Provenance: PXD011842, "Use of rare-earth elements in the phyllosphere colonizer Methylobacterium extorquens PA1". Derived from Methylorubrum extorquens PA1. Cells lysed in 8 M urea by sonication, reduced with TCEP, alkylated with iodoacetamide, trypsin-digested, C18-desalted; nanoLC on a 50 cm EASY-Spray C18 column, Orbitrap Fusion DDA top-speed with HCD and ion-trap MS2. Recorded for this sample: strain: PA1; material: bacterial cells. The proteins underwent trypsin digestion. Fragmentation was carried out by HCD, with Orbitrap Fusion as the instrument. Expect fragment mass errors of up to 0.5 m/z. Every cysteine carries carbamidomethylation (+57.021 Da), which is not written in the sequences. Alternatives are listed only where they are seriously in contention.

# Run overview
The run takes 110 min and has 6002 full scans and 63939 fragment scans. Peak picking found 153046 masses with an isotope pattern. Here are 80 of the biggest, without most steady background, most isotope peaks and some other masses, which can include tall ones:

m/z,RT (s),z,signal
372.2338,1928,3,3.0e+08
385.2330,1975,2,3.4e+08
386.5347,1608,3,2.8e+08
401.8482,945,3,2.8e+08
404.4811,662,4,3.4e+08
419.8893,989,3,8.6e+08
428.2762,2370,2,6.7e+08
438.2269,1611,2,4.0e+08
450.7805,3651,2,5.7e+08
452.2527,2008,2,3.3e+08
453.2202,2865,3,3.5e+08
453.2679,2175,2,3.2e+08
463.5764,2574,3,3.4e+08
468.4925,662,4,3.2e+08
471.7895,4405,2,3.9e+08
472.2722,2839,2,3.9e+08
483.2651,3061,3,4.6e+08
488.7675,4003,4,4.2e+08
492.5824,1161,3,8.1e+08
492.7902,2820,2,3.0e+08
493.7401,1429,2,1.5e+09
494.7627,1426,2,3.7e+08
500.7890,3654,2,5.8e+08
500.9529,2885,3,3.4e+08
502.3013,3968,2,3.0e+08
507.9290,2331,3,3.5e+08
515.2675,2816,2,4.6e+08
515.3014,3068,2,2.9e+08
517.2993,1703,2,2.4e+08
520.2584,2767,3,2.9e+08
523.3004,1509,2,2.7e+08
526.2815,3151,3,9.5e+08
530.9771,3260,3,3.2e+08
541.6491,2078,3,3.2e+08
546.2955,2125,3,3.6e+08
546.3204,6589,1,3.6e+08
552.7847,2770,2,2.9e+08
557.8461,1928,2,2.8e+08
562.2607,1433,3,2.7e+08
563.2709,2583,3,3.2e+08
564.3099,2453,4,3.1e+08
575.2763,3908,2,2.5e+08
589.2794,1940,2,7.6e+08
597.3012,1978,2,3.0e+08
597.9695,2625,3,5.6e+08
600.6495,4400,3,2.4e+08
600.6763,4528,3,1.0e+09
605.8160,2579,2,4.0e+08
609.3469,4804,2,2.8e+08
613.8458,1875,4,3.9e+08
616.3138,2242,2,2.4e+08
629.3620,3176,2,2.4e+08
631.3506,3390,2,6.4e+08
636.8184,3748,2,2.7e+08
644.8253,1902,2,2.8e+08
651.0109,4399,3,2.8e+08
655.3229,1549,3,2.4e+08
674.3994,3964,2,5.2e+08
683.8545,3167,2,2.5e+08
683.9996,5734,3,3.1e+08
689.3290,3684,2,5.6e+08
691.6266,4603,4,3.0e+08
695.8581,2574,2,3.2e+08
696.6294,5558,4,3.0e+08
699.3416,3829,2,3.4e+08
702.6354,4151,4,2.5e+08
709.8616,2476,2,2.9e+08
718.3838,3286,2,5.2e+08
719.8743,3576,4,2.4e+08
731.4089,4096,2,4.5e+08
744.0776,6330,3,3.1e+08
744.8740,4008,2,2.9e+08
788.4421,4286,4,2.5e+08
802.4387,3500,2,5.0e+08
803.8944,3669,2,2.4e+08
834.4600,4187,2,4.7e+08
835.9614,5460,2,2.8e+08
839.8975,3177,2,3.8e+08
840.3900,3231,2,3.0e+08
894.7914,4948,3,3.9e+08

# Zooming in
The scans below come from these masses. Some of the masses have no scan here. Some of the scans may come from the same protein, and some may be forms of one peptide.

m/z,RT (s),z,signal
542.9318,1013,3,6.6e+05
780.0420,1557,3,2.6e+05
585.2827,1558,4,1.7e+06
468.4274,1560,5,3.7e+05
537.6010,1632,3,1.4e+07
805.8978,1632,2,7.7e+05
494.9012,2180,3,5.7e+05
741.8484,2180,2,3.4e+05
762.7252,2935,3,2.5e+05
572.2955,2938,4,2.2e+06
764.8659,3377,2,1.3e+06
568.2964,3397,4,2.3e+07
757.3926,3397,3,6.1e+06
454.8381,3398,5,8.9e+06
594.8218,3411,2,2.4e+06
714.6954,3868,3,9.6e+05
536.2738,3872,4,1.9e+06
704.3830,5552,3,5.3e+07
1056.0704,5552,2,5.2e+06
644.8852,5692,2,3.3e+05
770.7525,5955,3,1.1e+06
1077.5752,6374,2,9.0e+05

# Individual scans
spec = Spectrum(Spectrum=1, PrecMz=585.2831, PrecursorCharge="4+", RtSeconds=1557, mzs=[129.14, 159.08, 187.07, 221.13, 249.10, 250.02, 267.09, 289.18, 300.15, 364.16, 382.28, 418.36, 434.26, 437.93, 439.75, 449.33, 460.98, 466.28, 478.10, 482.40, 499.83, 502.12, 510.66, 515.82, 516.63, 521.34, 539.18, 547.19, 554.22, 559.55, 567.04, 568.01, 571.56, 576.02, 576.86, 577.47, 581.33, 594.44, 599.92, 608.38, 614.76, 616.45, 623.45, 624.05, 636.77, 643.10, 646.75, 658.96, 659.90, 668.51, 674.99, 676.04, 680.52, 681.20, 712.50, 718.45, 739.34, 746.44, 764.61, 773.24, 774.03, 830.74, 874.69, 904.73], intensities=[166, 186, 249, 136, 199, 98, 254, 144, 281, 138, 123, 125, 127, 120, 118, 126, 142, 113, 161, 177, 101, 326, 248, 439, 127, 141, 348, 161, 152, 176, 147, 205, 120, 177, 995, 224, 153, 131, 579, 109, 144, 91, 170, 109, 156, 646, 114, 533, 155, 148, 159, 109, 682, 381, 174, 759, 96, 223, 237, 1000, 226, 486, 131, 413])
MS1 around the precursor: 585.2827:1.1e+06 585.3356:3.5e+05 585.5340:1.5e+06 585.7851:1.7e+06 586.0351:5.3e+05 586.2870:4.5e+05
Interpretation: GEILEHDPMAQDKKAQEEGGR
Confidence: 99%
Fragment ions: y3 = 289.18, y4 = 418.36, y5 = 547.19, y7 = 746.44, y9^2 = 502.12, y10^2 = 559.55, y11^2 = 623.45, y12^2 = 658.96, y14^2 = 773.24, y14^3 = 515.82, y15^2 = 830.74, y16^3 = 599.92, y18^3 = 680.52, y19^3 = 718.45, b2 = 187.07, b3 = 300.15, a2 = 159.08

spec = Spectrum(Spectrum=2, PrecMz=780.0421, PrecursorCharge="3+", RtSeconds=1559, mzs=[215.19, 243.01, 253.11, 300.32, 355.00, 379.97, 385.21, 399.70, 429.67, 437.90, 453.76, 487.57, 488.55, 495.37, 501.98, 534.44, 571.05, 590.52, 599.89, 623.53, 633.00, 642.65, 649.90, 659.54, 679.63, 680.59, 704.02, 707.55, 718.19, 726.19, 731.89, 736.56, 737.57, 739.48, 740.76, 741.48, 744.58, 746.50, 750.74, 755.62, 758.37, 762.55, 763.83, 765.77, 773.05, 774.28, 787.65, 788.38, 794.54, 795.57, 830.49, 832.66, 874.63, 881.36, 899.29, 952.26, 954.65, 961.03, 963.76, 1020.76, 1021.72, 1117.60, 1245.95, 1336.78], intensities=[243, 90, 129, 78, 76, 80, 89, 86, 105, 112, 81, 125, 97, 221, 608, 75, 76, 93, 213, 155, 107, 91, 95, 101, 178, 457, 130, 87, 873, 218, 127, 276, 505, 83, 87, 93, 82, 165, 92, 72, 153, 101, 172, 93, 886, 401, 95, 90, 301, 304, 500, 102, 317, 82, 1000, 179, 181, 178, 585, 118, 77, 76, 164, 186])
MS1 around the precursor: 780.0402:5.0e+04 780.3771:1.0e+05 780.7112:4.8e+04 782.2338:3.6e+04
Same neutral mass as scan 1, at another charge and at about the same time. Recurring here: scan 1's y7, y9^2, y11^2, y14^2, y15^2, y16^3, y18^3 and y19^3.
Interpretation: GEILEHDPMAQDKKAQEEGGR
Confidence: 99%
Fragment ions: y7 = 746.50, y8 = 874.63, y8^2 = 437.90, y9^2 = 501.98, y10 = 1117.60, y11^2 = 623.53, y14^2 = 773.05, y15^2 = 830.49, y16^2 = 899.29, y16^3 = 599.89, y17^2 = 963.76, y18^3 = 680.59, y19^3 = 718.19, b3 = 300.32, b6 = 679.63, b7 = 794.54, b12 = 1336.78, b15^2 = 832.66, b17^2 = 961.03, y17-18^2 = 954.65, b17-18^2 = 952.26

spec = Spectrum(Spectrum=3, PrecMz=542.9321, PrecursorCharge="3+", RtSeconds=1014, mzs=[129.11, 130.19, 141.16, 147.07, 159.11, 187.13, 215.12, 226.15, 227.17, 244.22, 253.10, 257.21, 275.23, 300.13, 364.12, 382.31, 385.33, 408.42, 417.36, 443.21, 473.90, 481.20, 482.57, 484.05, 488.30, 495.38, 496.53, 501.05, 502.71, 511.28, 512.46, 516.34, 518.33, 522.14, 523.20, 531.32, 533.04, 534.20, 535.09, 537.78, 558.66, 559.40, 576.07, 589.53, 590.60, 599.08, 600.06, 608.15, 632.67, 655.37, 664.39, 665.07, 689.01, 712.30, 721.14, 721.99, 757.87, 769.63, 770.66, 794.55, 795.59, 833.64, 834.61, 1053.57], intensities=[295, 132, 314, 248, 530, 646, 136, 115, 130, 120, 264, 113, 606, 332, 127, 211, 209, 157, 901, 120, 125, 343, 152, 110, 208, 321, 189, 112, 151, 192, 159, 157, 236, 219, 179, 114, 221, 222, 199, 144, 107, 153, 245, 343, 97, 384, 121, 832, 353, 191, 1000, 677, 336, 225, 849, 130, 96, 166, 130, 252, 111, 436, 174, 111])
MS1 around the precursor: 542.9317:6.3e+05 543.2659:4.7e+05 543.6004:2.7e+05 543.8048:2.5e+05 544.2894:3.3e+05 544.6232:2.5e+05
Against scan 1, the neutral mass is about 711.33 Da lighter. Recurring here: that scan's b2 and b3. Moved by the same mass, divided by the ion's charge: scan 1's y14^2 to 417.36 (y7^2 here), y19^3 to 481.20 (y12^3 here).
Interpretation: GEILEHDPM(+15.99)AQDKK
Confidence: 99%
Fragment ions: y1 = 147.07, y2 = 275.23, y4 = 518.33, y5 = 589.53, y7 = 833.64, y7^2 = 417.36, y10^2 = 608.15, y11^2 = 664.39, y12^2 = 721.14, y12^3 = 481.20, b2 = 187.13, b3 = 300.13, b7 = 794.55, y1-18 = 129.11, y2-18 = 257.21, a2 = 159.11, a4 = 385.33, y5 13C = 590.60, b7 13C = 795.59, y7 13C = 834.61

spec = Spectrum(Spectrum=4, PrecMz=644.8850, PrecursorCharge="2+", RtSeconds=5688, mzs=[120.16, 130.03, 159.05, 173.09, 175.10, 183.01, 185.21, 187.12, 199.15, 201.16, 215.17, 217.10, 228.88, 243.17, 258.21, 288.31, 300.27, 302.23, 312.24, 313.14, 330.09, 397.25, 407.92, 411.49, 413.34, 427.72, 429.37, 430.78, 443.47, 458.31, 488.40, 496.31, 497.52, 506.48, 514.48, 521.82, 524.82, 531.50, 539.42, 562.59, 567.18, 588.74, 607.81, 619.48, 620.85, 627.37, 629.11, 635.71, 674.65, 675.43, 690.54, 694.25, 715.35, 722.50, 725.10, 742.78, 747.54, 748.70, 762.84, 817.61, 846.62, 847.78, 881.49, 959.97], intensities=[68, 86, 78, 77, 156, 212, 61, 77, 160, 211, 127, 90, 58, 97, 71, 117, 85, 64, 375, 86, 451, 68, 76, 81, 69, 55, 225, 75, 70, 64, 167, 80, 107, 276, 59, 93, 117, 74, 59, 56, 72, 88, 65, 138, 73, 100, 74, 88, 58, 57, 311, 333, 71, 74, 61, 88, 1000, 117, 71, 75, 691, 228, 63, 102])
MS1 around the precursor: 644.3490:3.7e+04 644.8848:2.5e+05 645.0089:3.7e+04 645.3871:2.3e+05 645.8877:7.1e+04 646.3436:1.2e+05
Interpretation: LSEIVGALAFLR
Confidence: 99%
Fragment ions: y1 = 175.10, y2 = 288.31, y4 = 506.48, y5 = 619.48, y6 = 690.54, y7 = 747.54, y8 = 846.62, y11^2 = 588.74, b2 = 201.16, b3 = 330.09, b4 = 443.47, y4-18 = 488.40, b3-18 = 312.24, a3 = 302.23, a5 = 514.48, Imm-F = 120.16, y7 13C = 748.70, y8 13C = 847.78

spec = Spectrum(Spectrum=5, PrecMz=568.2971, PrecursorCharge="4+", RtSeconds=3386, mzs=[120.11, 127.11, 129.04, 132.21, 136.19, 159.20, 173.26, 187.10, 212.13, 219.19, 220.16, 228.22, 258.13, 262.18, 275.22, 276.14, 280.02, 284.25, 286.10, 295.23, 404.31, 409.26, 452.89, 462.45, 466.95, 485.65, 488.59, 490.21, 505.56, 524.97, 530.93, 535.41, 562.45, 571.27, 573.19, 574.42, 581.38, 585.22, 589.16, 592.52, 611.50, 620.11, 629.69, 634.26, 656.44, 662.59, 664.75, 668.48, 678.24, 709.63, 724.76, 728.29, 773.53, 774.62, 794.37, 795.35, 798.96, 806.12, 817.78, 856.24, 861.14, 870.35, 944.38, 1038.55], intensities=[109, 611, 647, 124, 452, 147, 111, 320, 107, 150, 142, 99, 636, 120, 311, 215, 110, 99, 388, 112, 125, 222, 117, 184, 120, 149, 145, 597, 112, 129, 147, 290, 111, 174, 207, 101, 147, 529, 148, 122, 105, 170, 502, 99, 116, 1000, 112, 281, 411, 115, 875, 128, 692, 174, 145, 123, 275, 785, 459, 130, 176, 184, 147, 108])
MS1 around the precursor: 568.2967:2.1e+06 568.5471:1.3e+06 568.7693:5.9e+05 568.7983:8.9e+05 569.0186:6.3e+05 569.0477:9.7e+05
Interpretation: VWVFKGEILEHDPMAQDKK
Confidence: 99%
Fragment ions: y2 = 275.22, y5 = 589.16, y5^2 = 295.23, y7^2 = 409.26, y8^2 = 466.95, y9^2 = 535.41, y11^2 = 656.44, y14^2 = 806.12, y15^2 = 870.35, y16^3 = 629.69, y17^3 = 662.59, y18^3 = 724.76, b2 = 286.10, b15^3 = 585.22, y1-18 = 129.04, y5-18 = 571.27, b10-18^2 = 592.52, a2 = 258.13, Imm-F = 120.11, Imm-W = 159.20

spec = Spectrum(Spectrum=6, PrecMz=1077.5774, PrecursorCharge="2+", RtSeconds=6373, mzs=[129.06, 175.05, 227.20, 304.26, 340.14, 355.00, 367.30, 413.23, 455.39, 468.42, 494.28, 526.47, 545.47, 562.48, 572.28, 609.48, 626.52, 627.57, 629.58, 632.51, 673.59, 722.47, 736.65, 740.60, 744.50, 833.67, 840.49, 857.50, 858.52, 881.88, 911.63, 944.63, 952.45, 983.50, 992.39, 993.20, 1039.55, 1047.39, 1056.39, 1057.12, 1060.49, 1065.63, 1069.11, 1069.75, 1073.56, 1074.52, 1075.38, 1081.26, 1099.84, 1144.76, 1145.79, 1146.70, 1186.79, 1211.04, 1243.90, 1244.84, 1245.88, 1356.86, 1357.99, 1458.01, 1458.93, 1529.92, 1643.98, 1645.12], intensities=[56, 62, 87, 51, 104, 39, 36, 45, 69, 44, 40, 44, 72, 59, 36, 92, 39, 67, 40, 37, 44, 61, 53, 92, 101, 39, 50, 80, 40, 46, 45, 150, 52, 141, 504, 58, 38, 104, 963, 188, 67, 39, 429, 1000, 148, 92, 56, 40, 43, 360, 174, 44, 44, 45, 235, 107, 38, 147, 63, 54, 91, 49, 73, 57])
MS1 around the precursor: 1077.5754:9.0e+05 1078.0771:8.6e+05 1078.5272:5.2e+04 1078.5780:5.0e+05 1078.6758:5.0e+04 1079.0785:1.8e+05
Interpretation: (+43.01)-KPEIDATLVAESIAQQLER
Confidence: 35%
Fragment ions: y1 = 175.05, y2 = 304.26, y4 = 545.47, y5 = 673.59, y6 = 744.50, y7 = 857.50, y8 = 944.63, y9 = 1073.56, y10 = 1144.76, y11 = 1243.90, y12 = 1356.86, y13 = 1458.01, y15 = 1643.98, y18^2 = 992.39, b5 = 626.52, b8 = 911.63, y7-17 = 840.49, b4-17 = 494.28, b5-17 = 609.48, y7 13C = 858.52, y9 13C = 1074.52, y10 13C = 1145.79, y11 13C = 1244.84, y12 13C = 1357.99, y15 13C = 1645.12

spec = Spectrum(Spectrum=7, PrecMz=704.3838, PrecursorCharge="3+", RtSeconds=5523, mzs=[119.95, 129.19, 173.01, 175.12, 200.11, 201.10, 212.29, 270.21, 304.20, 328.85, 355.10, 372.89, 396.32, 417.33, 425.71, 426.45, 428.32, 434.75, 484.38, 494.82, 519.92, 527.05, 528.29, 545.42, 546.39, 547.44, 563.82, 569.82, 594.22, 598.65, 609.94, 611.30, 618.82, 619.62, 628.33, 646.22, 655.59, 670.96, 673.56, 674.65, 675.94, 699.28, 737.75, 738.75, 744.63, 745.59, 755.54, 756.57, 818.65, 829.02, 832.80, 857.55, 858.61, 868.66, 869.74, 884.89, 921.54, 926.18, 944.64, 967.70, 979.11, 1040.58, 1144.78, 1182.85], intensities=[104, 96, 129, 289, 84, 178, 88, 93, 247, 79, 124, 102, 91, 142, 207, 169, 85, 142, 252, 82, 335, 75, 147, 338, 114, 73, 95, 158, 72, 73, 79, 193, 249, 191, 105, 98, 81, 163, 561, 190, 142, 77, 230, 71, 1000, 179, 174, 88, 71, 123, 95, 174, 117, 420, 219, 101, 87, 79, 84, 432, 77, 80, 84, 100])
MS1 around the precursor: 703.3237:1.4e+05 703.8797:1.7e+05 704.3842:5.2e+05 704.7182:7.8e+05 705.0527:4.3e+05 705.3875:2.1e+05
Interpretation: KPEIDATLVAESIAQQLER
Confidence: 99%
Fragment ions: y1 = 175.12, y2 = 304.20, y3 = 417.33, y4 = 545.42, y5 = 673.56, y6 = 744.63, y6^2 = 372.89, y7 = 857.55, y8 = 944.64, y10 = 1144.78, b7 = 755.54, b8 = 868.66, b9 = 967.70, b9^2 = 484.38, b10^2 = 519.92, b12^2 = 628.33, y4 13C = 546.39, y5 13C = 674.65, y6 13C = 745.59, b7 13C = 756.57, y7 13C = 858.61, b8 13C = 869.74

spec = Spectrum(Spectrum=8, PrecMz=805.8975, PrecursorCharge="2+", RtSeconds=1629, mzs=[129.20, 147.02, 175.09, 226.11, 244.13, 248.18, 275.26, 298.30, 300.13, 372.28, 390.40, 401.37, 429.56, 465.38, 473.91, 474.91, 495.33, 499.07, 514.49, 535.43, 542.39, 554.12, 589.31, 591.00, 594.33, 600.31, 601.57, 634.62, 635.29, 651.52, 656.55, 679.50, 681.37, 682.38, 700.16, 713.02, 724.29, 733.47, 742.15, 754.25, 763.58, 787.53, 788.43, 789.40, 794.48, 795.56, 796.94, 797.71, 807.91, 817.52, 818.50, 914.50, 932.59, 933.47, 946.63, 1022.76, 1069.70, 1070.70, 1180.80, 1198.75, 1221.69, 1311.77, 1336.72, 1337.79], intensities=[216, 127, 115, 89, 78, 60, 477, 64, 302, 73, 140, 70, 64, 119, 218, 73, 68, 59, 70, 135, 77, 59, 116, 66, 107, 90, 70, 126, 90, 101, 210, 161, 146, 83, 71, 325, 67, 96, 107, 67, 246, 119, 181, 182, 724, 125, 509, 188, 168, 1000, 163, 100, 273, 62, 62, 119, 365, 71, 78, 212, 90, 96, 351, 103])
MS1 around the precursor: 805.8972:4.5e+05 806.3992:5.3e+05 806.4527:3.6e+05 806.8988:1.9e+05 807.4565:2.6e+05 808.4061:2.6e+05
Compared with scan 3, the neutral mass is about 15.99 Da lighter. The peaks in common include scan 3's b3, b7, y2 and y5. Moved by the same mass, divided by the ion's charge: that scan's y7 to 817.52, y11^2 to 656.55, y12^2 to 713.02.
Interpretation: GEILEHDPMAQDKK
Confidence: 99%
Fragment ions: y2 = 275.26, y3 = 390.40, y5 = 589.31, y7 = 817.52, y8 = 932.59, y9 = 1069.70, y9^2 = 535.43, y10 = 1198.75, y11 = 1311.77, y11^2 = 656.55, y12^2 = 713.02, b3 = 300.13, b5 = 542.39, b6 = 679.50, b7 = 794.48, b11 = 1221.69, b12 = 1336.72, y1-18 = 129.20, y3-18 = 372.28, y8-18 = 914.50, y10-18 = 1180.80, y10-18^2 = 591.00, a5 = 514.49, a6 = 651.52, p-18^2 = 796.94, b7 13C = 795.56, y7 13C = 818.50, y8 13C = 933.47, y9 13C = 1070.70, b12 13C = 1337.79

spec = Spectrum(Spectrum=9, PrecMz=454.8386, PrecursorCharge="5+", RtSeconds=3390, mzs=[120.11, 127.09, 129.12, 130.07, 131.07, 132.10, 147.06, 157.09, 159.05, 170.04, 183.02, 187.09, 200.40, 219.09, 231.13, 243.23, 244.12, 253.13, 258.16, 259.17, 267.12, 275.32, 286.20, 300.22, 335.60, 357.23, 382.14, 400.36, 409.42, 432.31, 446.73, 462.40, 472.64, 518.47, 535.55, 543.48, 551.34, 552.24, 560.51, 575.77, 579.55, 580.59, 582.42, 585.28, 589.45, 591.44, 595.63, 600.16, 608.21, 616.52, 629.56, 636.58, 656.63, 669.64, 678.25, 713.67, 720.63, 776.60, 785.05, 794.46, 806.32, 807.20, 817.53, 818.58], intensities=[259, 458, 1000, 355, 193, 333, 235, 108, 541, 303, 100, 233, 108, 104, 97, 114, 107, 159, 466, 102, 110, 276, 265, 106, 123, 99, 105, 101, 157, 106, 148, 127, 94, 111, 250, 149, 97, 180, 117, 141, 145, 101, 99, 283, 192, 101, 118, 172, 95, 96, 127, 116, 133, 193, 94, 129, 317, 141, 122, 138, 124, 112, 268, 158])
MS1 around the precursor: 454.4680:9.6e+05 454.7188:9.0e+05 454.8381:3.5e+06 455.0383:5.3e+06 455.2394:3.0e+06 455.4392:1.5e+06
Same neutral mass as scan 5, at another charge and at about the same time. Shared peaks include that scan's b2, y2, y5, y7^2, y9^2 and y11^2.
Interpretation: VWVFKGEILEHDPMAQDKK
Confidence: 99%
Fragment ions: y2 = 275.32, y4 = 518.47, y5 = 589.45, y6 = 720.63, y7 = 817.53, y7^2 = 409.42, y9^2 = 535.55, y10^2 = 600.16, y11^2 = 656.63, b2 = 286.20, y1-18 = 129.12, a2 = 258.16, Imm-F = 120.11, Imm-W = 159.05, y7 13C = 818.58

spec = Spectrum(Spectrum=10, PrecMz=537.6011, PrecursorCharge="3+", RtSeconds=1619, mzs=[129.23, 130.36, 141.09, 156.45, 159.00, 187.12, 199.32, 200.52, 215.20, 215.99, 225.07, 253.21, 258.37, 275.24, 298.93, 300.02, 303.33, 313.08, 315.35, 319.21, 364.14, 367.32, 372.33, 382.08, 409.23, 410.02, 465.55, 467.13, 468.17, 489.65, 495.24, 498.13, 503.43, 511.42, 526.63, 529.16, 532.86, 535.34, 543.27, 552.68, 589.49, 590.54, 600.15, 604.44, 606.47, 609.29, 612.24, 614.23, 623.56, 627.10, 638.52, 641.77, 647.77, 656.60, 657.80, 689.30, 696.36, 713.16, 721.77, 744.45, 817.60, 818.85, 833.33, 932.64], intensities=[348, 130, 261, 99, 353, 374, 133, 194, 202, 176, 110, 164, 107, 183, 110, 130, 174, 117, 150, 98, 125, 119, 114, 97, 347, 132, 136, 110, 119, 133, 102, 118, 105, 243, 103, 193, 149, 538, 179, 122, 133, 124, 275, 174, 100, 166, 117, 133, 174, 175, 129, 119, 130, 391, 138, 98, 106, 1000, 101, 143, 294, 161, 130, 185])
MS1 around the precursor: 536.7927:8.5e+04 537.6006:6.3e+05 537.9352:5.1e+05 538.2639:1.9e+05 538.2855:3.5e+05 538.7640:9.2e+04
Same neutral mass as scan 8, in a different charge state and at about the same time. Recurring here: that scan's y2, y5, y7, y8, y9^2, y11^2 and y12^2.
Interpretation: GEILEHDPMAQDKK
Confidence: 99%
Fragment ions: y2 = 275.24, y5 = 589.49, y7 = 817.60, y7^2 = 409.23, y8 = 932.64, y8^2 = 467.13, y9^2 = 535.34, y10^2 = 600.15, y11^2 = 656.60, y12^2 = 713.16, b2 = 187.12, y1-18 = 129.23, y3-18 = 372.33, a2 = 159.00

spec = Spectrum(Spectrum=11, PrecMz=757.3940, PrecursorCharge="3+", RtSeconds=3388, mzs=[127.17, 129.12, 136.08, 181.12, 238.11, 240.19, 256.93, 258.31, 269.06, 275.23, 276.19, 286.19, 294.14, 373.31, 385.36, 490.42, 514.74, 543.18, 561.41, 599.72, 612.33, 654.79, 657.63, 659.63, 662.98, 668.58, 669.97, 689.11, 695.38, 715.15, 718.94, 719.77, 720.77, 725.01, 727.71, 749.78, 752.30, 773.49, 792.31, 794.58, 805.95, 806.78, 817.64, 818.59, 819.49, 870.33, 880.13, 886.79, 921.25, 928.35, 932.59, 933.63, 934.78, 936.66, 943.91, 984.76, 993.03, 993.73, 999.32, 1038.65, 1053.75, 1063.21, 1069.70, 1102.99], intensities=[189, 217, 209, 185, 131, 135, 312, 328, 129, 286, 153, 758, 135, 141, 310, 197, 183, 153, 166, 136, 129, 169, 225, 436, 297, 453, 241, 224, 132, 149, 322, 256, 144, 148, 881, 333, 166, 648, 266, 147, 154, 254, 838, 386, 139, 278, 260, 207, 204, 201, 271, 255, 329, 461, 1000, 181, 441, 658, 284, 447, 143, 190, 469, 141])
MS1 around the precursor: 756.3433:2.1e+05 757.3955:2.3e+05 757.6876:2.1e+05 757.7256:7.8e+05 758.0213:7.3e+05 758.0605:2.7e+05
Same neutral mass as scan 5, in a different charge state and at about the same time. Recurring here: scan 5's b2, y2, y14^2 and y15^2.
Interpretation: VWVFKGEILEHDPMAQDKK
Confidence: 99%
Fragment ions: y2 = 275.23, y7 = 817.64, y8 = 932.59, y9 = 1069.70, y14^2 = 805.95, y15^2 = 870.33, y16^2 = 943.91, y17^2 = 993.03, b2 = 286.19, b3 = 385.36, b11^2 = 669.97, b12^2 = 727.71, y3-17 = 373.31, b18-18^2 = 1053.75, a2 = 258.31, y7 13C = 818.59

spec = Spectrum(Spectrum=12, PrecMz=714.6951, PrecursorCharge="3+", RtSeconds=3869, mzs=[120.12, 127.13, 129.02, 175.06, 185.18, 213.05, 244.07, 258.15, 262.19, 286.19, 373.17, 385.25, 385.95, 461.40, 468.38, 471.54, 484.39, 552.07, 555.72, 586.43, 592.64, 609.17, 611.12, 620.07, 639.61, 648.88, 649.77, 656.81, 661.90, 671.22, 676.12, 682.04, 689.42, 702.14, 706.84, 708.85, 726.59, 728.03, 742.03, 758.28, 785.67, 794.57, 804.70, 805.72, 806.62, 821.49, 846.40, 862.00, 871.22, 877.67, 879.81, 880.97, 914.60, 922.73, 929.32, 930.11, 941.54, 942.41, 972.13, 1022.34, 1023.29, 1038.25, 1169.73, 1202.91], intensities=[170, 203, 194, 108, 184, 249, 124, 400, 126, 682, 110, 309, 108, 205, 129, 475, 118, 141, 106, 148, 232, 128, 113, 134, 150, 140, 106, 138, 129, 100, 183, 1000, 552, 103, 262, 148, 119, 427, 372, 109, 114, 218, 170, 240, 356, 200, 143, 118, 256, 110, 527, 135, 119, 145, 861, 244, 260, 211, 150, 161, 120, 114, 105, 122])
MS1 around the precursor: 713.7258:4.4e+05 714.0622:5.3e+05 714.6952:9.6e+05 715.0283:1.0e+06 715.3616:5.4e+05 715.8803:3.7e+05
Compared with scan 9, the neutral mass is about 128.09 Da lighter. Shared peaks include that scan's b2. Moved by the same mass, divided by the ion's charge: that scan's y5 to 461.40 (y4 here), y7 to 689.42 (y6 here), y9^2 to 471.54 (y8^2 here).
Interpretation: VWVFKGEILEHDPMAQDK
Confidence: 99%
Fragment ions: y2 = 262.19, y4 = 461.40, y6 = 689.42, y8 = 941.54, y8^2 = 471.54, y11^2 = 648.88, y13^2 = 742.03, y15^2 = 879.81, y16^2 = 929.32, y16^3 = 620.07, y17^2 = 1022.34, y17^3 = 682.04, b2 = 286.19, b3 = 385.25, b7 = 846.40, y3-17 = 373.17, a2 = 258.15, y10^2 or b10-18^2 = 592.64, p-18^3 = 708.85, Imm-F = 120.12

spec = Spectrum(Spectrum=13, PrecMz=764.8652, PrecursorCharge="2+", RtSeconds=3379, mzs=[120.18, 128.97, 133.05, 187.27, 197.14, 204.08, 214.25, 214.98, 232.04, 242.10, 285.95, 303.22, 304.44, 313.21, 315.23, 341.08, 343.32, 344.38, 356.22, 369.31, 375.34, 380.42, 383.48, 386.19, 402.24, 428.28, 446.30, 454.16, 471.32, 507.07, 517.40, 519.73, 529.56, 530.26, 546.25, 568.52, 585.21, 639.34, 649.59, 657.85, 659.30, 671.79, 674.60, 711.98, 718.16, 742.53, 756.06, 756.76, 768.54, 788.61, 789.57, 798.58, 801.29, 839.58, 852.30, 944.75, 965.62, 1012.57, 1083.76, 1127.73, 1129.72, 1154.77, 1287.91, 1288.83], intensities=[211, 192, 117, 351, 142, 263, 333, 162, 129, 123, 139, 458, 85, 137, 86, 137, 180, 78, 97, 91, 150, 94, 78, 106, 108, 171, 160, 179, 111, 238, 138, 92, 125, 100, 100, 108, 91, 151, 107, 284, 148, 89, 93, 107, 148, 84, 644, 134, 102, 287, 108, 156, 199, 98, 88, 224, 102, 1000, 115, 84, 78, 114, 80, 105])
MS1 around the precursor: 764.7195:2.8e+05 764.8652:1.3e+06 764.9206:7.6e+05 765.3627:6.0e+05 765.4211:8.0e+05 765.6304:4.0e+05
Interpretation: TLCAAPDAAEWPAR
Confidence: 99%
Fragment ions: y3 = 343.32, y4 = 529.56, y9 = 1012.57, y9^2 = 507.07, y10 = 1083.76, y11 = 1154.77, y12^2 = 657.85, b3 = 375.34, b4 = 446.30, b5 = 517.40, b2-18 = 197.14, b4-18 = 428.28, a2 = 187.27, p-18^2 = 756.06

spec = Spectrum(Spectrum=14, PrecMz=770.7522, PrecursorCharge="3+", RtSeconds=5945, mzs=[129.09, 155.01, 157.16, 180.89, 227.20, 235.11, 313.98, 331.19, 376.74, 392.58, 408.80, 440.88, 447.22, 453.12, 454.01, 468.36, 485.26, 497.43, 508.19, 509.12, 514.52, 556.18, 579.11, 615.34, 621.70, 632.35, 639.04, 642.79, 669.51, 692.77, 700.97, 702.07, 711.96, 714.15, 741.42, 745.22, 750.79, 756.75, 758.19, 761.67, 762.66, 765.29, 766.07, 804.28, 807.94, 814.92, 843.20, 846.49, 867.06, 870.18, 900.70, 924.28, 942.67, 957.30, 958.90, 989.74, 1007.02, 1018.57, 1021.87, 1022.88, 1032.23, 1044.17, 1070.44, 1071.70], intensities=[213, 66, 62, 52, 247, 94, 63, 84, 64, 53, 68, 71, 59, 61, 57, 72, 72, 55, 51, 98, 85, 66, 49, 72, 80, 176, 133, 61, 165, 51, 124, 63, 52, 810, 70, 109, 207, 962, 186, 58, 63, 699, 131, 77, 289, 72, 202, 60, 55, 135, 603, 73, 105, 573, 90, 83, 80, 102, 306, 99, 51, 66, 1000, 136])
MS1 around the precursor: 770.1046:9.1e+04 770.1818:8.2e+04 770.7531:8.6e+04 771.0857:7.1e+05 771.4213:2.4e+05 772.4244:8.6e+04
Interpretation: (+43.01)-KPEIDATLVAESIAQQLERR
Confidence: 40%
Fragment ions: y2 = 331.19, y10^2 = 615.34, y13^2 = 756.75, y14^2 = 807.94, y15^2 = 843.20, y17^2 = 957.30, y18^2 = 1021.87, y19^2 = 1070.44, y19^3 = 714.15, b14^2 = 741.42, y1-18 = 157.16, y16^2 or y7 = 900.70

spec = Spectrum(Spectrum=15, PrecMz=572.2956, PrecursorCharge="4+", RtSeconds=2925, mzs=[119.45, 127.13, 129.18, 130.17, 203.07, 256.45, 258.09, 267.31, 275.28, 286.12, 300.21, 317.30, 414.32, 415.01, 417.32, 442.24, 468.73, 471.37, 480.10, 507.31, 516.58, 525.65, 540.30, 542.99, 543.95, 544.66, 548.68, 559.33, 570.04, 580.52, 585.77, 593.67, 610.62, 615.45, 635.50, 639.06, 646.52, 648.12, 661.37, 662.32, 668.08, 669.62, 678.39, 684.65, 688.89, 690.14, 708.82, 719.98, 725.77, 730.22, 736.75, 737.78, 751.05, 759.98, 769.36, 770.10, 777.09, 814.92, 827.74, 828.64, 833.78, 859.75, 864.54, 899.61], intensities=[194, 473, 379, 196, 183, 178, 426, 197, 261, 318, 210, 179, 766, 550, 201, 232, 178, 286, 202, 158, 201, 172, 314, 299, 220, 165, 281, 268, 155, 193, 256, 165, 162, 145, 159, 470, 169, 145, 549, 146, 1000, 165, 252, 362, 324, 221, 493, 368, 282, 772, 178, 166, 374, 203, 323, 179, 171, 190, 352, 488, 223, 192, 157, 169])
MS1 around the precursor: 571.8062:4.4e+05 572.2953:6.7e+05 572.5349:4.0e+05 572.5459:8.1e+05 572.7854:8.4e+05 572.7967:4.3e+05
Relative to scan 5, this peptide measures about 15.99 Da heavier. Shared peaks include scan 5's b2 and y2. Shifted by that mass, divided by the ion's charge: that scan's y7^2 to 417.32, y17^3 to 668.08.
Interpretation: VWVFKGEILEHDPM(+15.99)AQDKK
Confidence: 90%
Fragment ions: y2 = 275.28, y7^2 = 417.32, y17^3 = 668.08, b2 = 286.12, y1-18 = 129.18, a2 = 258.09

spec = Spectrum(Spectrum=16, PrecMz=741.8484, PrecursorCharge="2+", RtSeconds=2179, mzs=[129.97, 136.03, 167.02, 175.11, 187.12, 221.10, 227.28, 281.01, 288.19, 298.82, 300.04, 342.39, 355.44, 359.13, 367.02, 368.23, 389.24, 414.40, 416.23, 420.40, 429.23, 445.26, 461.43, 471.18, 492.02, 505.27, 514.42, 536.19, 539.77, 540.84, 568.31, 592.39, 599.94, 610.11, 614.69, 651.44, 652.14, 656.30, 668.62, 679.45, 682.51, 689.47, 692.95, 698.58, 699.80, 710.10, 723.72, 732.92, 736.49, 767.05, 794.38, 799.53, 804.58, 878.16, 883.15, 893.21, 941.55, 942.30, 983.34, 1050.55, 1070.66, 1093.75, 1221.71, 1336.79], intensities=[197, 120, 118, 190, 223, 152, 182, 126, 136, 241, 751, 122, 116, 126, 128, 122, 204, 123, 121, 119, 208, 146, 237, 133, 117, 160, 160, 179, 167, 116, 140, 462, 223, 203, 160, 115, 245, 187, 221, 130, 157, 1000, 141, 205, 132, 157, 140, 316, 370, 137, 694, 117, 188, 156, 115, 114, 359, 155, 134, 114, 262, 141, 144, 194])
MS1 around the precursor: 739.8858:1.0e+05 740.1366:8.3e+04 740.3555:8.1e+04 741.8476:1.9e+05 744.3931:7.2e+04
Compared with scan 8, this peptide measures about 128.10 Da lighter. Shared peaks include that scan's b3, b6, b7, b11 and b12. Shifted by that mass: that scan's y5 to 461.43 (y4 here), y7 to 689.47 (y6 here), y8 to 804.58 (y7 here), y9 to 941.55 (y8 here), y10 to 1070.66 (y9 here).
Interpretation: GEILEHDPMAQDK
Confidence: 99%
Fragment ions: y4 = 461.43, y5 = 592.39, y6 = 689.47, y7 = 804.58, y8 = 941.55, y9 = 1070.66, y9^2 = 536.19, b2 = 187.12, b3 = 300.04, b6 = 679.45, b7 = 794.38, b10 = 1093.75, b11 = 1221.71, b12 = 1336.79, a5 = 514.42, p-18^2 = 732.92

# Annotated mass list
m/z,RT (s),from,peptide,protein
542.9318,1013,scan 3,GEILEHDPM(+15.99)AQDKK,rpsC
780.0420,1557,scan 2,GEILEHDPMAQDKKAQEEGGR,rpsC
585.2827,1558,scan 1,GEILEHDPMAQDKKAQEEGGR,rpsC
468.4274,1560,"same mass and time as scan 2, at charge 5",GEILEHDPMAQDKKAQEEGGR,rpsC
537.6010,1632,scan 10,GEILEHDPMAQDKK,rpsC
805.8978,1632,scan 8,GEILEHDPMAQDKK,rpsC
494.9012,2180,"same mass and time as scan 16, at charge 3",GEILEHDPMAQDK,rpsC
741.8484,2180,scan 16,GEILEHDPMAQDK,rpsC
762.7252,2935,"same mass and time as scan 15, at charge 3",VWVFKGEILEHDPM(+15.99)AQDKK,rpsC
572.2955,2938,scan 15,VWVFKGEILEHDPM(+15.99)AQDKK,rpsC
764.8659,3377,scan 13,TLCAAPDAAEWPAR,TIGR02301 family protein (A0A1S1P3M8)
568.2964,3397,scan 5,VWVFKGEILEHDPMAQDKK,rpsC
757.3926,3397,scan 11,VWVFKGEILEHDPMAQDKK,rpsC
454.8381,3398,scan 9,VWVFKGEILEHDPMAQDKK,rpsC
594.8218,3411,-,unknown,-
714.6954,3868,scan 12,VWVFKGEILEHDPMAQDK,rpsC
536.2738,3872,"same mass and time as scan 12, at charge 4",VWVFKGEILEHDPMAQDK,rpsC
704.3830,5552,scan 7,KPEIDATLVAESIAQQLER,rpsC
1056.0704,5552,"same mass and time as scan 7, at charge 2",KPEIDATLVAESIAQQLER,rpsC
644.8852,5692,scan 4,LSEIVGALAFLR,TIGR02301 family protein (A0A1S1P3M8)
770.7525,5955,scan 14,(+43.01)-KPEIDATLVAESIAQQLERR (only a guess),"rpsC, if the peptide is right"
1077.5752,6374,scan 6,(+43.01)-KPEIDATLVAESIAQQLER (only a guess),"rpsC, if the peptide is right"

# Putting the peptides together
- Scans 1, 2, 3, 5, 7, 8, 9, 10, 11, 12, 15 and 16: 6 peptides of Small ribosomal subunit protein uS3 (rpsC, A0A1S1P4Z3, Methylorubrum extorquens). These scans cover residues 108-126 and 200-225 of its 248 residues. Scans 6 and 14 may belong here too.
- Scans 4 and 13: 2 peptides of TIGR02301 family protein (BK022_26150, A0A1S1P3M8, Methylorubrum extorquens). These scans cover residues 62-87 of its 151 residues.